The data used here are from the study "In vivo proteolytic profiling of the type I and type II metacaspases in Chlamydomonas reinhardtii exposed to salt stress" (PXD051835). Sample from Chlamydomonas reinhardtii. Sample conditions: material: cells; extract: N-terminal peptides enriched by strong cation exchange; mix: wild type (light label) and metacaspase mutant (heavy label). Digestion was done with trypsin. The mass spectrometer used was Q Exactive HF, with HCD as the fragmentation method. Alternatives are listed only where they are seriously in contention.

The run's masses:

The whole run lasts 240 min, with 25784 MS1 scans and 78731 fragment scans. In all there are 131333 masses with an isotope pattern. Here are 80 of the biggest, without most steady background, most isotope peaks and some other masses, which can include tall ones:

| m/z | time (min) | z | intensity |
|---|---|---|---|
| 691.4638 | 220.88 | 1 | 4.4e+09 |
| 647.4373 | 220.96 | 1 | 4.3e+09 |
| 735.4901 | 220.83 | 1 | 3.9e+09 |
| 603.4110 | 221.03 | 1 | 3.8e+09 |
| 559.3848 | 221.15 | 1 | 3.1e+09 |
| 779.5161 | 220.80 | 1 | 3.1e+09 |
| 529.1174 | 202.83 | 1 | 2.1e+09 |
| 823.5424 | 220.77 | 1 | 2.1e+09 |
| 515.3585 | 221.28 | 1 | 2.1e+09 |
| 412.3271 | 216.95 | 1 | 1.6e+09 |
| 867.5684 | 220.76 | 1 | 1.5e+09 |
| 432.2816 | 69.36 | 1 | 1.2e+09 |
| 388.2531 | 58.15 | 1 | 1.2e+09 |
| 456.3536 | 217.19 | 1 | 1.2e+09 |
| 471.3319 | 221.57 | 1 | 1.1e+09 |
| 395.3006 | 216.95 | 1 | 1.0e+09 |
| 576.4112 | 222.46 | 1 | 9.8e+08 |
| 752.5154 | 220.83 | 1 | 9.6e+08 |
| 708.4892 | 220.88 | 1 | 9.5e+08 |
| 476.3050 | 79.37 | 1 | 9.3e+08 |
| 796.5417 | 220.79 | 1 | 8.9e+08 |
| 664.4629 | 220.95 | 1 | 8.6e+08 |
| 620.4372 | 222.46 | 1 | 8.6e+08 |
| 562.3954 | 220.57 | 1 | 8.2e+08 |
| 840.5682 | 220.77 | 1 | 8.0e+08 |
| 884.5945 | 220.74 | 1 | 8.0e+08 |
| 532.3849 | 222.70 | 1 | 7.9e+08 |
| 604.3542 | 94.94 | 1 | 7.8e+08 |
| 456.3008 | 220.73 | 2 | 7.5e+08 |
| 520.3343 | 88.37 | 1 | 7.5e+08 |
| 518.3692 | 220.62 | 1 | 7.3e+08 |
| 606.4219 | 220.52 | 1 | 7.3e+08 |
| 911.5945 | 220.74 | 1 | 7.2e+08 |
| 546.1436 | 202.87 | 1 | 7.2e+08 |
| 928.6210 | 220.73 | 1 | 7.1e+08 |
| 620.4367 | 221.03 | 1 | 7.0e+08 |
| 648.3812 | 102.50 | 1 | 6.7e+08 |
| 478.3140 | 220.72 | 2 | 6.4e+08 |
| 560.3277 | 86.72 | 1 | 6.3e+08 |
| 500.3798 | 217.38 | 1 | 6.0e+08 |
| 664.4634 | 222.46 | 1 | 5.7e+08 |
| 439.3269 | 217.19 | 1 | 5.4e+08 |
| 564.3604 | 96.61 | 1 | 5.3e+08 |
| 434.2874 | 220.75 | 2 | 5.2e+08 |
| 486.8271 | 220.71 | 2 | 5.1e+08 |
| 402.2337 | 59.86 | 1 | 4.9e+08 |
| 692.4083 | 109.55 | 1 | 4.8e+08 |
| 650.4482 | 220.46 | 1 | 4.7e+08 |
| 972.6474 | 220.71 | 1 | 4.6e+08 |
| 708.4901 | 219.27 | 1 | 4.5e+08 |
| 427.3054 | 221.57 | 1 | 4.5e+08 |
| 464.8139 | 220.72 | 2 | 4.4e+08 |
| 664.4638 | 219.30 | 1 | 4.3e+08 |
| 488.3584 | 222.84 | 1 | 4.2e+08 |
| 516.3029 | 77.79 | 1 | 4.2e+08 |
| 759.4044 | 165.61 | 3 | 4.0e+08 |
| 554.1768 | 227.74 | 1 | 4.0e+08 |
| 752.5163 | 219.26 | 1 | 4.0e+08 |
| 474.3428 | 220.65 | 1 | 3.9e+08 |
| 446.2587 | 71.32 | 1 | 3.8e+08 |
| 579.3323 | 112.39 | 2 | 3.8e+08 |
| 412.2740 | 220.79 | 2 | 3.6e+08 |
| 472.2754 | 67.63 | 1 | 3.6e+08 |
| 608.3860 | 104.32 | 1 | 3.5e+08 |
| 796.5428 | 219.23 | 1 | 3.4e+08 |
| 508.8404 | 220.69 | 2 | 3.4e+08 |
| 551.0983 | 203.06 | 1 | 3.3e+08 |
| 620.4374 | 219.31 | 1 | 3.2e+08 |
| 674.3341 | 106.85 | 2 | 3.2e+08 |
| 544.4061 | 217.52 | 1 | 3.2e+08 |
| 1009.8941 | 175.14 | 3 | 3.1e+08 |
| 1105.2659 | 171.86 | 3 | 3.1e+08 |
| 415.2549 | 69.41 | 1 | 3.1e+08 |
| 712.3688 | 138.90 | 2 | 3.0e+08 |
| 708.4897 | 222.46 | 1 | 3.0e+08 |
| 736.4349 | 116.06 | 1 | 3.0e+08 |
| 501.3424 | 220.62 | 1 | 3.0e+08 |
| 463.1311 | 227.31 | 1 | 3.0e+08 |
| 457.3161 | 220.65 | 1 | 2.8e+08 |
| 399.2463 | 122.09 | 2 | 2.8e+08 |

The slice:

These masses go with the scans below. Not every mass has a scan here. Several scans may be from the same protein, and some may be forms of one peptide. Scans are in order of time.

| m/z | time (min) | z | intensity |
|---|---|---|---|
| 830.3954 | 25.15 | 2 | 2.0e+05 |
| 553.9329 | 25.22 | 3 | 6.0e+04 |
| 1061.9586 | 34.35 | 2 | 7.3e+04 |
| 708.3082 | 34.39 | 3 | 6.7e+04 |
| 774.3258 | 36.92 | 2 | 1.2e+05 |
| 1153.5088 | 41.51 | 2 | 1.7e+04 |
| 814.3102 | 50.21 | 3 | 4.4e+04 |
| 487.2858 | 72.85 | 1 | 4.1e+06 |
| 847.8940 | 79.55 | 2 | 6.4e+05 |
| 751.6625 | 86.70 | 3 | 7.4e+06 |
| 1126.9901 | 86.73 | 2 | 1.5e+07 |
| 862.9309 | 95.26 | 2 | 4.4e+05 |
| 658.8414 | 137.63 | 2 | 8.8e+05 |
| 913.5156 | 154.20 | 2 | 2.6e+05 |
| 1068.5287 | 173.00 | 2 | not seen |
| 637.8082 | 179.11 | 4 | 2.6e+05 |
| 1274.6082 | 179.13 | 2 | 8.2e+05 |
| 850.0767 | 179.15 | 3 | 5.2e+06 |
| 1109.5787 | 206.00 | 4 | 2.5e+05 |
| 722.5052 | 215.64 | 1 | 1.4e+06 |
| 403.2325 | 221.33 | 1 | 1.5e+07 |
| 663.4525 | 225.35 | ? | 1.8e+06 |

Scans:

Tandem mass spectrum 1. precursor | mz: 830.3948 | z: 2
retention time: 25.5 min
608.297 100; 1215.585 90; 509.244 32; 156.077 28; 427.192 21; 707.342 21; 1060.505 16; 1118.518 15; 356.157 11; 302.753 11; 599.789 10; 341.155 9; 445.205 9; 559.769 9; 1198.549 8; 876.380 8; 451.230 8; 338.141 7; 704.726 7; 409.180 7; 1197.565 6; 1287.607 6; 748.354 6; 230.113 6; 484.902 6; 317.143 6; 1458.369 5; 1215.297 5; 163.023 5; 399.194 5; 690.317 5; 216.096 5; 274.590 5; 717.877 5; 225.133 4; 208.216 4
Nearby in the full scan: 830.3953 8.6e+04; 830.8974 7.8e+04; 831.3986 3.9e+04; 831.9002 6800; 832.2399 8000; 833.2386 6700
Fragment assignments:
y_1	156.077
int. GAS	216.096
b_3	230.113
b_4	317.143
y_4	341.155
b_5-H2O	356.157
b_6-H2O	427.192
b_6	445.205
int. PPQQ	451.230
y_6	509.244
y_11 2+	559.769
y_12-NH3 2+	599.789
y_12 2+	608.297
int. PPQQQQ	707.342
y_9-NH3	876.380
y_11	1118.518
y_12-NH3	1198.549
y_12	1215.585
Best candidate: TGASGAPPQQQQPAGGAH (confidence 90%)

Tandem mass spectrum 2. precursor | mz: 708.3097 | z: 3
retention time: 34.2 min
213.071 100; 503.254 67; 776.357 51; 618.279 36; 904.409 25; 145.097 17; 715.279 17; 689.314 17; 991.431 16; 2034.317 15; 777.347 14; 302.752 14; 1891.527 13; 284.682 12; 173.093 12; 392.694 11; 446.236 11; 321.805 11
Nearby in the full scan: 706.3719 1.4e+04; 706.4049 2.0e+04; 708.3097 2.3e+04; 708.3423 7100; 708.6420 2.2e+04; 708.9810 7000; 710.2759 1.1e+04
Fragment assignments:
a_2	145.097
b_2	173.093
y_4	446.236
y_5	503.254
y_6	618.279
y_7	689.314
y_8	776.357
y_10	904.409
y_11	991.431
Best candidate: TAPSTADDGAASSSGASADGPSSR (confidence 90%)

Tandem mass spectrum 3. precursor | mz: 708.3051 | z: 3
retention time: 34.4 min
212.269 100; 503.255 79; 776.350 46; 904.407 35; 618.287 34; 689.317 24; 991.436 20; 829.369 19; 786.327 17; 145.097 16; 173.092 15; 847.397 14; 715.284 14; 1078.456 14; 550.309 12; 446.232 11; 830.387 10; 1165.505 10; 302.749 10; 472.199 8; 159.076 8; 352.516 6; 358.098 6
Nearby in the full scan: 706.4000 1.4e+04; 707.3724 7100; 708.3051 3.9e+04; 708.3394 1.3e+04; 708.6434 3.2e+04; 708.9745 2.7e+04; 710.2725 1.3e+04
The same precursor as scan 2 and at about the same time. The peaks in common include scan 2's b_2, y_4, y_5, y_6, y_7, y_8, y_10 and y_11.
Fragment assignments:
a_2	145.097
int. AS	159.076
b_2	173.092
y_4	446.232
int. PSTAD	472.199
y_5	503.255
y_6	618.287
y_7	689.317
y_8	776.350
y_9-H2O	829.369
y_9	847.397
y_10	904.407
y_11	991.436
y_12	1078.456
y_13	1165.505
Best candidate: TAPSTADDGAASSSGASADGPSSR (confidence 90%)

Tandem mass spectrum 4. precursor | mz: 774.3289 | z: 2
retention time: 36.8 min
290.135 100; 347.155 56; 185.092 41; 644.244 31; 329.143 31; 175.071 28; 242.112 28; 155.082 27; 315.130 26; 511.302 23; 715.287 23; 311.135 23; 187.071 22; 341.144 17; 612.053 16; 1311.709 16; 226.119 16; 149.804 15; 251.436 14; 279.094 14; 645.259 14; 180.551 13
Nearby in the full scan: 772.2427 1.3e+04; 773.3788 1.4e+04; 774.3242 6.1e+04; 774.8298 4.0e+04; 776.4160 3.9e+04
Fragment assignments:
int. GP	155.082
y_2-H2O	175.071
int. PS	185.092
b_2	187.071
int. QP	226.119
int. GPS	242.112
y_3	290.135
b_3	315.130
y_4-H2O	329.143
int. DQP	341.144
y_4	347.155
Best candidate: ADQPDSSAADATAGPSS (confidence 90%)

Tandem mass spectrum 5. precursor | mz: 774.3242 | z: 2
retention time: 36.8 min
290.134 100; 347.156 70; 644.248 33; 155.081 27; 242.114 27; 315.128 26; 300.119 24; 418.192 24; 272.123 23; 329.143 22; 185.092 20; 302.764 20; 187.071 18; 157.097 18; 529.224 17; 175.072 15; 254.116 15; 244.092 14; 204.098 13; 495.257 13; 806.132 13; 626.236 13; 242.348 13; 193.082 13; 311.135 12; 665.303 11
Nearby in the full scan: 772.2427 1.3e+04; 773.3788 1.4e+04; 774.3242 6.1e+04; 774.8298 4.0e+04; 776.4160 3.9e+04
Same precursor as scan 4 and at about the same time. Recurring here: scan 4's b_2, b_3, y_3 and y_4.
Fragment assignments:
int. GP	155.081
int. PS-CO	157.097
y_2-H2O	175.072
int. PS	185.092
b_2	187.071
y_2	193.082
int. GPS	242.114
int. DQ	244.092
y_3-H2O	272.123
y_3	290.134
int. PDS	300.119
b_3	315.128
y_4-H2O	329.143
y_4	347.156
y_5	418.192
int. PDSSAA	529.224
Best candidate: ADQPDSSAADATAGPSS (confidence 90%)

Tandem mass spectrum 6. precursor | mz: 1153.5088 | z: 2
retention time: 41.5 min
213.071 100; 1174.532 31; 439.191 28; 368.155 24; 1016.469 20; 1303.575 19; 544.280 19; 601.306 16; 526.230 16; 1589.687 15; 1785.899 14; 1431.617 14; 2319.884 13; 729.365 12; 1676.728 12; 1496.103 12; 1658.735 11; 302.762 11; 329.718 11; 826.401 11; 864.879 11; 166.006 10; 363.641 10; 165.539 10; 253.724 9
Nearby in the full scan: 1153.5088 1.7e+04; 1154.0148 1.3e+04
Fragment assignments:
b_4-NH3	368.155
b_5-NH3	439.191
b_6-NH3	526.230
y_6	544.280
y_7	601.306
y_9	729.365
y_12	1016.469
y_14	1174.532
y_15	1303.575
y_17	1431.617
y_19	1589.687
y_20-H2O	1658.735
y_20	1676.728
Best candidate: QQAGASSSGTGAEGTGTEGAGPGSGAR (confidence 90%)

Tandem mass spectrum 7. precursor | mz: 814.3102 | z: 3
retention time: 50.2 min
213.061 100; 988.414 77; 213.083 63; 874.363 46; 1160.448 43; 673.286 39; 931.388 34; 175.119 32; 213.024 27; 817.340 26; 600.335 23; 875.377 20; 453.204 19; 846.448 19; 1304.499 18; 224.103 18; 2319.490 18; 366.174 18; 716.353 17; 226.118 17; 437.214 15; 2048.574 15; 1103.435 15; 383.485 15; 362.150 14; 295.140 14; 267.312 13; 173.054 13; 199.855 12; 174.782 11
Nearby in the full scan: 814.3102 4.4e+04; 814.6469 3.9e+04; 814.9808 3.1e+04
Fragment assignments:
int. DG	173.054
y_1	175.119
b_3	226.118
b_4-H2O	295.140
b_5-H2O	366.174
b_6-H2O	437.214
y_3	453.204
y_5	673.286
y_7	817.340
y_8	874.363
y_9	931.388
y_10	988.414
y_11	1103.435
y_12	1160.448
y_14	1304.499
Best candidate: AGPSAATDGDM(ox)M(ox)GSGDGGGGSGYYDR (confidence 90%)

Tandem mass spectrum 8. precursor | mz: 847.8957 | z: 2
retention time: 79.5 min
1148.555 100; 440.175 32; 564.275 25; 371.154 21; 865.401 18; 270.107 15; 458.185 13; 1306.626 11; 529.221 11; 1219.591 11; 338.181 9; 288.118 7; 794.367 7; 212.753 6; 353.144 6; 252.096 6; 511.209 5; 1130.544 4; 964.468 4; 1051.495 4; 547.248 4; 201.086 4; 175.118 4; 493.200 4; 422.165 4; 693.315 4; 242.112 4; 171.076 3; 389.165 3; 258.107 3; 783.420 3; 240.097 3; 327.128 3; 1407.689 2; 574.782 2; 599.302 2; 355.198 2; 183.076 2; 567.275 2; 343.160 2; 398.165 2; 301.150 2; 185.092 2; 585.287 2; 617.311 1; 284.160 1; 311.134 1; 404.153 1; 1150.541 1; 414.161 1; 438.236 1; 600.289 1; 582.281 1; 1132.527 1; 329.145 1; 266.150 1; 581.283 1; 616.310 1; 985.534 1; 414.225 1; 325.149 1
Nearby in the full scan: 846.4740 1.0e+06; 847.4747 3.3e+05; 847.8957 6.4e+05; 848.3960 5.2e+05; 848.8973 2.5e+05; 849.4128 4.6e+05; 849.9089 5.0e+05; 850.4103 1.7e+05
Fragment assignments:
y_1	175.118
b_2-H2O	183.076
int. PS	185.092
b_2	201.086
int. PSV-H2O	266.150
b_3-H2O	270.107
int. PSV	284.160
b_3	288.118
y_2	338.181
int. SAPS	343.160
int. APSV	355.198
b_4-H2O	371.154
b_4	389.165
b_5-H2O	458.185
b_6-H2O	529.221
y_4-NH3	547.248
y_4	564.275
y_10 2+	574.782
int. PSVATE	585.287
y_5	693.315
y_6	794.367
y_7	865.401
y_8	964.468
y_9	1051.495
y_10-H2O	1130.544
y_10	1148.555
y_11	1219.591
y_12	1306.626
Best candidate: (ac)-ASSTSAPSVATEPEYR (confidence 99%)

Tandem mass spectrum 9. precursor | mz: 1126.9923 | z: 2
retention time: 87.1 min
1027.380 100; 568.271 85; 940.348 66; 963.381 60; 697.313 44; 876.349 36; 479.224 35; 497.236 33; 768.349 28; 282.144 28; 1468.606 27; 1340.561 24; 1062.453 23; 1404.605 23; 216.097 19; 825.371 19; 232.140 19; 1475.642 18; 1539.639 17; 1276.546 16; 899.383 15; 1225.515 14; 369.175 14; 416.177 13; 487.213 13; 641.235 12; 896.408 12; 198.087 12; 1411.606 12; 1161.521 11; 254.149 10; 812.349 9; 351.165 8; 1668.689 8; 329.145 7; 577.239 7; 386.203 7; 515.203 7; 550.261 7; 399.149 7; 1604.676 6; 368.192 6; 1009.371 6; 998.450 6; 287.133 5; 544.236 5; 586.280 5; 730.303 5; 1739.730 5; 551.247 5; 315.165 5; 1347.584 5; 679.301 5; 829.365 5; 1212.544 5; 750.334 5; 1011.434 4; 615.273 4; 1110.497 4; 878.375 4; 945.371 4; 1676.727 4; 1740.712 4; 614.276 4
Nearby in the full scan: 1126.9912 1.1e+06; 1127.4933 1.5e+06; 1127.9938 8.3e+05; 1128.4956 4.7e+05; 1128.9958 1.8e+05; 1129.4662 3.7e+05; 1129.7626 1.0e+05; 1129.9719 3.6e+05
Fragment assignments:
int. SQ-H2O	198.087
int. SQ	216.097
y_2	232.140
b_3-NH3	282.144
int. SQA	287.133
int. VSQ	315.165
int. QAE	329.145
b_4-H2O	368.192
b_4-NH3	369.175
b_4	386.203
int. SQAE	416.177
b_5-NH3	497.236
b_6-NH3	568.271
y_5-CH4SO	577.239
y_5	641.235
b_7-NH3	697.313
b_8-NH3	768.349
b_9-NH3	825.371
y_8-CH4SO	876.349
b_10-NH3	896.408
y_8	940.348
y_9-CH4SO	963.381
y_9-H2O	1009.371
b_11-NH3	1011.434
y_9	1027.380
y_10-CH4SO	1062.453
b_12-NH3	1110.497
y_11-CH4SO	1161.521
y_11	1225.515
y_12-CH4SO	1276.546
y_12	1340.561
y_13-CH4SO	1347.584
y_14-CH4SO	1404.605
y_14	1468.606
y_15-CH4SO	1475.642
y_15	1539.639
y_16-CH4SO	1604.676
y_16	1668.689
y_17	1739.730
Best candidate: QAVSQAEAGADVVSPSDM(ox)M(ox)DGR (confidence 99%)

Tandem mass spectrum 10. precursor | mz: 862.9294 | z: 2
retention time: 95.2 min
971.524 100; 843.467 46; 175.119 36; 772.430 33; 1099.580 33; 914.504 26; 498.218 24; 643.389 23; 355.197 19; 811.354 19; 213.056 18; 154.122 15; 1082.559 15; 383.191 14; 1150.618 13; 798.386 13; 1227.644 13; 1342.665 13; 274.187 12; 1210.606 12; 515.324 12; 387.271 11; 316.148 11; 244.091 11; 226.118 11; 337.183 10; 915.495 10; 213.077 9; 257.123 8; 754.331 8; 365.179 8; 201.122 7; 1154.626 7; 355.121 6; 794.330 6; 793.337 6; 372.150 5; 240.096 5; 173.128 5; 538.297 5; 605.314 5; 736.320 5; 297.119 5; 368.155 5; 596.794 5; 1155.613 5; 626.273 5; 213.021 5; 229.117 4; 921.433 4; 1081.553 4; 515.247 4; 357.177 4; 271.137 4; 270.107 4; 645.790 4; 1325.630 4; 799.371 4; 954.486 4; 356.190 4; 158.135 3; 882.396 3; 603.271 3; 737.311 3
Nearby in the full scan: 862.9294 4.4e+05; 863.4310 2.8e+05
Fragment assignments:
int. SL-CO	173.128
y_1	175.119
int. SL	201.122
int. LD	229.117
int. DQ	244.091
int. QQ	257.123
b_3	270.107
y_2	274.187
int. SLD	316.148
a_4	355.197
int. LDQ	357.177
b_4-H2O	365.179
int. DQQ	372.150
b_4	383.191
y_3	387.271
b_5	498.218
y_4	515.324
y_11-H2O 2+	605.314
b_6	626.273
y_5	643.389
b_7-H2O	736.320
b_7-NH3	737.311
b_7	754.331
y_6	772.430
b_8-H2O	793.337
b_8-NH3	794.330
b_8	811.354
y_7	843.467
b_9	882.396
y_8	914.504
y_9	971.524
y_10-NH3	1082.559
y_10	1099.580
y_11-NH3	1210.606
y_11	1227.644
y_12-NH3	1325.630
y_12	1342.665
Best candidate: (pyro)-QASLDQQGAAEQQLVR (confidence 99%)

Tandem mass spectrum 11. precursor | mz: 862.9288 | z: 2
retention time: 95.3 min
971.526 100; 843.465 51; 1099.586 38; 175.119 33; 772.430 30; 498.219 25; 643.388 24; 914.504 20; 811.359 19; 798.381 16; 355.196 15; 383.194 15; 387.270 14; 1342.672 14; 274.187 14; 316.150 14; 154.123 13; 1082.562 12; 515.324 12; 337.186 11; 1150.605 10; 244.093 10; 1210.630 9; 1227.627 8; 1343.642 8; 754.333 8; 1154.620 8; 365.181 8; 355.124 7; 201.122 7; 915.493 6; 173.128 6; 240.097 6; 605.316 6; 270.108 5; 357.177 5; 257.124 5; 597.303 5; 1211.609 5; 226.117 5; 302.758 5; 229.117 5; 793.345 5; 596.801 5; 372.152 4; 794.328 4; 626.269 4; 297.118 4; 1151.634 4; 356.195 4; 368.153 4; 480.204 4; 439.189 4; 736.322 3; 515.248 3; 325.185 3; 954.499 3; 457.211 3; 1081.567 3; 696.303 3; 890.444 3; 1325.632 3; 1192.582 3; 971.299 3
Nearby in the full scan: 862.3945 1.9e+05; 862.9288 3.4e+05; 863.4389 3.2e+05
Same precursor as scan 10 and at about the same time. Recurring here: scan 10's y_5, y_6, y_7, y_8, y_9, y_10, y_11 and y_12.
Fragment assignments:
int. SL-CO	173.128
y_1	175.119
int. SL	201.122
int. LD	229.117
int. DQ	244.093
int. QQ	257.124
b_3	270.108
y_2	274.187
int. SLD	316.150
a_4	355.196
int. LDQ	357.177
b_4-H2O	365.181
int. DQQ	372.152
b_4	383.194
y_3	387.270
b_5-H2O	480.204
b_5	498.219
y_4	515.324
y_11-H2O 2+	605.316
b_6	626.269
y_5	643.388
b_7-H2O	736.322
b_7	754.333
y_6	772.430
b_8-H2O	793.345
b_8-NH3	794.328
b_8	811.359
y_7	843.465
y_8	914.504
y_9-NH3	954.499
y_9	971.526
y_10-H2O	1081.567
y_10-NH3	1082.562
y_10	1099.586
y_11	1227.627
y_12-NH3	1325.632
y_12	1342.672
Best candidate: (pyro)-QASLDQQGAAEQQLVR (confidence 99%)

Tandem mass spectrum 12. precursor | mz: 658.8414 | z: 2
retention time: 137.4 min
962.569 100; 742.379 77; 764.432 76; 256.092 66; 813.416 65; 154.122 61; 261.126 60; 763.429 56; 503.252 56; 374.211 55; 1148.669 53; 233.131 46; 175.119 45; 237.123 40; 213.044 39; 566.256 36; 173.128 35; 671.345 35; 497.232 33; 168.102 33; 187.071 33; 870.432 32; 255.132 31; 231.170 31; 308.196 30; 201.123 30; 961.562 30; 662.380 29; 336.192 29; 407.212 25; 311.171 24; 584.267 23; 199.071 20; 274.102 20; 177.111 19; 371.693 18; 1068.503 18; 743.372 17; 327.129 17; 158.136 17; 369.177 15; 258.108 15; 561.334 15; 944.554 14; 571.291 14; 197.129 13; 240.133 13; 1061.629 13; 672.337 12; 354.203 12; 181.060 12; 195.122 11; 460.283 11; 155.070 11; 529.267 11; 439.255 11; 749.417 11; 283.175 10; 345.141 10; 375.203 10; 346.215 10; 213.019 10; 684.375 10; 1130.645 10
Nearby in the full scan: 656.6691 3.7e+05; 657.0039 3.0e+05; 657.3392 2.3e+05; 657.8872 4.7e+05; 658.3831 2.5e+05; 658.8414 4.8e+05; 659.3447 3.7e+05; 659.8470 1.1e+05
Fragment assignments:
b_2-CH4SO	197.129
y_2	231.170
a_2	233.131
int. PAA	240.133
int. GES-H2O	256.092
int. AGE	258.108
b_2	261.126
int. GES	274.102
int. PAAA	311.171
int. AGES	345.141
a_3	346.215
int. EPAA	369.177
b_3	374.211
b_4-CH4SO	439.255
int. PAAAGE	497.232
b_4	503.252
b_6	671.345
b_7	742.379
b_8-CH4SO	749.417
b_8	813.416
b_9	870.432
b_11-H2O	1068.503
Best candidate: M(ox)LLEPAAAGESLV (confidence 99%)

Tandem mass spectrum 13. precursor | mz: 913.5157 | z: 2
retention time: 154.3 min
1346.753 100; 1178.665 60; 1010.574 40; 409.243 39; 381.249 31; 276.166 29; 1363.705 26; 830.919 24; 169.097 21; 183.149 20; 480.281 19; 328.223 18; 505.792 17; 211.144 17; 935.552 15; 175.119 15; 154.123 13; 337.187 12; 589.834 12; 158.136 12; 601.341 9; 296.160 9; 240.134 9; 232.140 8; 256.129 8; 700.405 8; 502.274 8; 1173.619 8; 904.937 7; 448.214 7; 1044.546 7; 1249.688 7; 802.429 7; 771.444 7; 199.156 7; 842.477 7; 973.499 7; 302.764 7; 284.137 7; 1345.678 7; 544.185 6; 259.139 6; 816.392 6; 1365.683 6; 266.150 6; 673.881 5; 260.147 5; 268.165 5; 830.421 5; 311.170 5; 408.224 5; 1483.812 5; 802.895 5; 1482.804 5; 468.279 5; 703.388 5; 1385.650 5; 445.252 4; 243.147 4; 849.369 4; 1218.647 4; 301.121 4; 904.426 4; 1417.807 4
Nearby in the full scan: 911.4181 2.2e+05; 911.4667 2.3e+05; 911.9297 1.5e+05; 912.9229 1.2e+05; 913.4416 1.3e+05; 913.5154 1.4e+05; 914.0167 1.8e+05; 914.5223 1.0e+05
Fragment assignments:
int. AP	169.097
y_1	175.119
int. APA	240.134
int. PAP	266.150
a_3	268.165
b_3	296.160
int. APAA	311.170
int. APAP	337.187
a_4	381.249
int. PAPAA	408.224
b_4	409.243
y_5	445.252
b_5	480.281
y_6	502.274
y_12 2+	505.792
y_14 2+	589.834
y_7	601.341
y_16 2+	673.881
y_8	700.405
y_9	771.444
y_10	842.477
y_12	1010.574
y_14	1178.665
y_15	1249.688
y_16	1346.753
Best candidate: (pyro)-QLALAPAPAPAAAVVGGAAAR (confidence 99%)

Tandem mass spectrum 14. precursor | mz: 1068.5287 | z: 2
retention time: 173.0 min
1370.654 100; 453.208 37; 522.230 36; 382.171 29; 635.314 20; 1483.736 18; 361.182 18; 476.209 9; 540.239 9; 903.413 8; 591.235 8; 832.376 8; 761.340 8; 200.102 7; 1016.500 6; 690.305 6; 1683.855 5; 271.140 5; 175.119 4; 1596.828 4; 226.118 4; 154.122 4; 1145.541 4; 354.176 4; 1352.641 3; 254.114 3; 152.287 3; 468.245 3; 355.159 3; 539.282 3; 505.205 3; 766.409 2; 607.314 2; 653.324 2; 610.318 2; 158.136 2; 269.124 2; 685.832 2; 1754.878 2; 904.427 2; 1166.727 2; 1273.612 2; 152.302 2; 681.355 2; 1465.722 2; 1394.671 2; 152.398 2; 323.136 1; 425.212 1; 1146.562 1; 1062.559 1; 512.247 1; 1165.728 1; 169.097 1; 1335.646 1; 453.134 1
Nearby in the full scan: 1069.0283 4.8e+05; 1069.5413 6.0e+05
Fragment assignments:
y_1	175.119
int. AQ	200.102
a_3	226.118
b_3	254.114
int. AAQ	271.140
a_4	354.176
int. PQE	355.159
y_3	361.182
b_4	382.171
a_5	425.212
b_5	453.208
int. LPQE	468.245
y_4	476.209
a_6	512.247
b_6-H2O	522.230
int. PQELA	539.282
b_6	540.239
y_5	591.235
int. PQELAA	610.318
b_7-H2O	635.314
b_7	653.324
y_13 2+	685.832
y_6	690.305
y_7	761.340
b_8	766.409
y_8	832.376
y_9	903.413
y_10	1016.500
y_11	1145.541
y_12	1273.612
y_13-H2O	1352.641
y_13	1370.654
y_14-H2O	1465.722
y_14	1483.736
y_15	1596.828
y_16	1683.855
y_17	1754.878
Best candidate: (pyro)-QAAQASLLPQELAAAVDDGER (confidence 99%)

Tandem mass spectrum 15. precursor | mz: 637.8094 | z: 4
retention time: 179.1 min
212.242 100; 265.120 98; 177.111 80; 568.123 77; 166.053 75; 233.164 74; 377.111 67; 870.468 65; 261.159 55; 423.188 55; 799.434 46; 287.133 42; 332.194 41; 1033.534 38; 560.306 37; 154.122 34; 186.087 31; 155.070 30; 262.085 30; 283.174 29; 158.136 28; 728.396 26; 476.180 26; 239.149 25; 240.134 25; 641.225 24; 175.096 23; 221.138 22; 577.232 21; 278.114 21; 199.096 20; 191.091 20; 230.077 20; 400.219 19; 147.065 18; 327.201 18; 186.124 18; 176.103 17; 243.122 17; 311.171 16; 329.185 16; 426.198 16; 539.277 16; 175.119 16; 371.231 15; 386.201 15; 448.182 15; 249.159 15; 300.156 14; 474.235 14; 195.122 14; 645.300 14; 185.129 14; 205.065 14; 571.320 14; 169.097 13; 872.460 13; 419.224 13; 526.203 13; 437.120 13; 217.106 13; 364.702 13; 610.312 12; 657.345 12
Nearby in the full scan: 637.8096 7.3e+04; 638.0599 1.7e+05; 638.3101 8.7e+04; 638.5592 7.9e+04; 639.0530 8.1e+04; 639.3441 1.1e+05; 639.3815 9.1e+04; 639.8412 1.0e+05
Fragment assignments:
y_1	166.053
int. DGG	230.077
a_2	233.164
int. PAA	240.134
b_2	261.159
int. GGM(ox)	262.085
y_2	265.120
int. TGQ	287.133
int. ALD	300.156
int. PAAA	311.171
b_3	332.194
int. DGGM(ox)	377.111
int. TGQV	386.201
int. ITGQ	400.219
int. AAYI	419.224
int. PAAAY	474.235
y_5	526.203
b_5	560.306
y_6	641.225
b_7	728.396
b_8	799.434
b_9	870.468
b_10	1033.534
Best candidate: FLALDPAAAYITGQVYNVDGGM(ox)VM(ox) (confidence 90%)

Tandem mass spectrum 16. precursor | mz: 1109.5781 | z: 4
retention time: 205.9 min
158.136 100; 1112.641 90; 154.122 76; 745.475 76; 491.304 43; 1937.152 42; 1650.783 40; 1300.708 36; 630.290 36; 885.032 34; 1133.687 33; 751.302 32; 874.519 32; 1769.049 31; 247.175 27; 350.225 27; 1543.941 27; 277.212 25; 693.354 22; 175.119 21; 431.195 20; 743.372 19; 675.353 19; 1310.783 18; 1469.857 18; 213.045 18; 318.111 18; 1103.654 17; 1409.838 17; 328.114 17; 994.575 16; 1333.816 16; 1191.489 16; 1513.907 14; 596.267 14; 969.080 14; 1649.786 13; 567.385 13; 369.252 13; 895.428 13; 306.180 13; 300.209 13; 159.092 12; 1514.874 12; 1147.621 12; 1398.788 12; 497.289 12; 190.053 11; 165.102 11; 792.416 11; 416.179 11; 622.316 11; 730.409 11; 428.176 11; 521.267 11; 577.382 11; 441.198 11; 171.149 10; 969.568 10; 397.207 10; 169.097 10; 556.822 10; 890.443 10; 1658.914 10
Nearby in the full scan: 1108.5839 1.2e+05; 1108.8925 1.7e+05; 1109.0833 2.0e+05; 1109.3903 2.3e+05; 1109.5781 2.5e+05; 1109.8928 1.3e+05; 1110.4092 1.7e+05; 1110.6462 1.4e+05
Fragment assignments: -
Best candidate: no confident match

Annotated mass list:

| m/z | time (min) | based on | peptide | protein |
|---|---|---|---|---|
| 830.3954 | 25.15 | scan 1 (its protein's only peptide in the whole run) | TGASGAPPQQQQPAGGAH | VHS domain-containing protein (A0A2K3D0P9) (rests on one peptide) |
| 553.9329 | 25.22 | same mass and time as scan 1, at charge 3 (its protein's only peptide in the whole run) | TGASGAPPQQQQPAGGAH | VHS domain-containing protein (A0A2K3D0P9) (rests on one peptide) |
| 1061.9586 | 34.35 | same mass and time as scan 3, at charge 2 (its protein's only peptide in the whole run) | TAPSTADDGAASSSGASADGPSSR | Uncharacterized protein (A0A2K3CXA5) (rests on one peptide) |
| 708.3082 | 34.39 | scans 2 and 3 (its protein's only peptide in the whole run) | TAPSTADDGAASSSGASADGPSSR | Uncharacterized protein (A0A2K3CXA5) (rests on one peptide) |
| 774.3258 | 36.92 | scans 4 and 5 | ADQPDSSAADATAGPSS | Uncharacterized protein (A0A2K3D2L9) |
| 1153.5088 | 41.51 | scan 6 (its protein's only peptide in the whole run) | QQAGASSSGTGAEGTGTEGAGPGSGAR | C3H1-type domain-containing protein (A0A2K3D3D5) (rests on one peptide) |
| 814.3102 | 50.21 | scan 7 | AGPSAATDGDM(ox)M(ox)GSGDGGGGSGYYDR | Importin N-terminal domain-containing protein (A0A2K3E212) |
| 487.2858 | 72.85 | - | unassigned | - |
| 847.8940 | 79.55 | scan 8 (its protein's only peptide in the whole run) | (ac)-ASSTSAPSVATEPEYR | MINDY deubiquitinase domain-containing protein (A0A2K3DR81) (rests on one peptide) |
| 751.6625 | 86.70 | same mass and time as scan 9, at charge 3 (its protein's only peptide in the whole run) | QAVSQAEAGADVVSPSDM(ox)M(ox)DGR | HEMB (rests on one peptide) |
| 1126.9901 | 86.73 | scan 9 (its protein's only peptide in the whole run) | QAVSQAEAGADVVSPSDM(ox)M(ox)DGR | HEMB (rests on one peptide) |
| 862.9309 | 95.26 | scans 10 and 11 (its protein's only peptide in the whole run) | (pyro)-QASLDQQGAAEQQLVR | Uncharacterized protein (A0A2K3E0X8) (rests on one peptide) |
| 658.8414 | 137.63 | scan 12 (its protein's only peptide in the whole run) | M(ox)LLEPAAAGESLV | Inositol polyphosphate-related phosphatase domain-containing protein (A0A2K3DLD8) (rests on one peptide) |
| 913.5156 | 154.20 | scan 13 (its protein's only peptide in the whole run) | (pyro)-QLALAPAPAPAAAVVGGAAAR | Uncharacterized protein (A8JGW3) (rests on one peptide) |
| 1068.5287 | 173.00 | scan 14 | (pyro)-QAAQASLLPQELAAAVDDGER | Importin N-terminal domain-containing protein (A0A2K3E212) |
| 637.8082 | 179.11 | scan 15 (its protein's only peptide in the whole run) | FLALDPAAAYITGQVYNVDGGM(ox)VM(ox) | 3-oxoacyl-[acyl-carrier-protein] reductase (Q84X75) (rests on one peptide) |
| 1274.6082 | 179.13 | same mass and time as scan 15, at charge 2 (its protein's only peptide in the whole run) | FLALDPAAAYITGQVYNVDGGM(ox)VM(ox) | 3-oxoacyl-[acyl-carrier-protein] reductase (Q84X75) (rests on one peptide) |
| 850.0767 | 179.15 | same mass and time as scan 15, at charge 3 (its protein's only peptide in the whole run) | FLALDPAAAYITGQVYNVDGGM(ox)VM(ox) | 3-oxoacyl-[acyl-carrier-protein] reductase (Q84X75) (rests on one peptide) |
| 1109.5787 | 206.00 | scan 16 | unassigned | - |
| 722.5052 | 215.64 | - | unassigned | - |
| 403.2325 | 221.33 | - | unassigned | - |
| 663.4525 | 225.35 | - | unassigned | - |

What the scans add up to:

- Scans 7 and 14: 2 peptides of Importin N-terminal domain-containing protein (CHLRE_02g097250v5, A0A2K3E212). These scans cover residues 1080-1105 and 1126-1146 of its 1151 residues.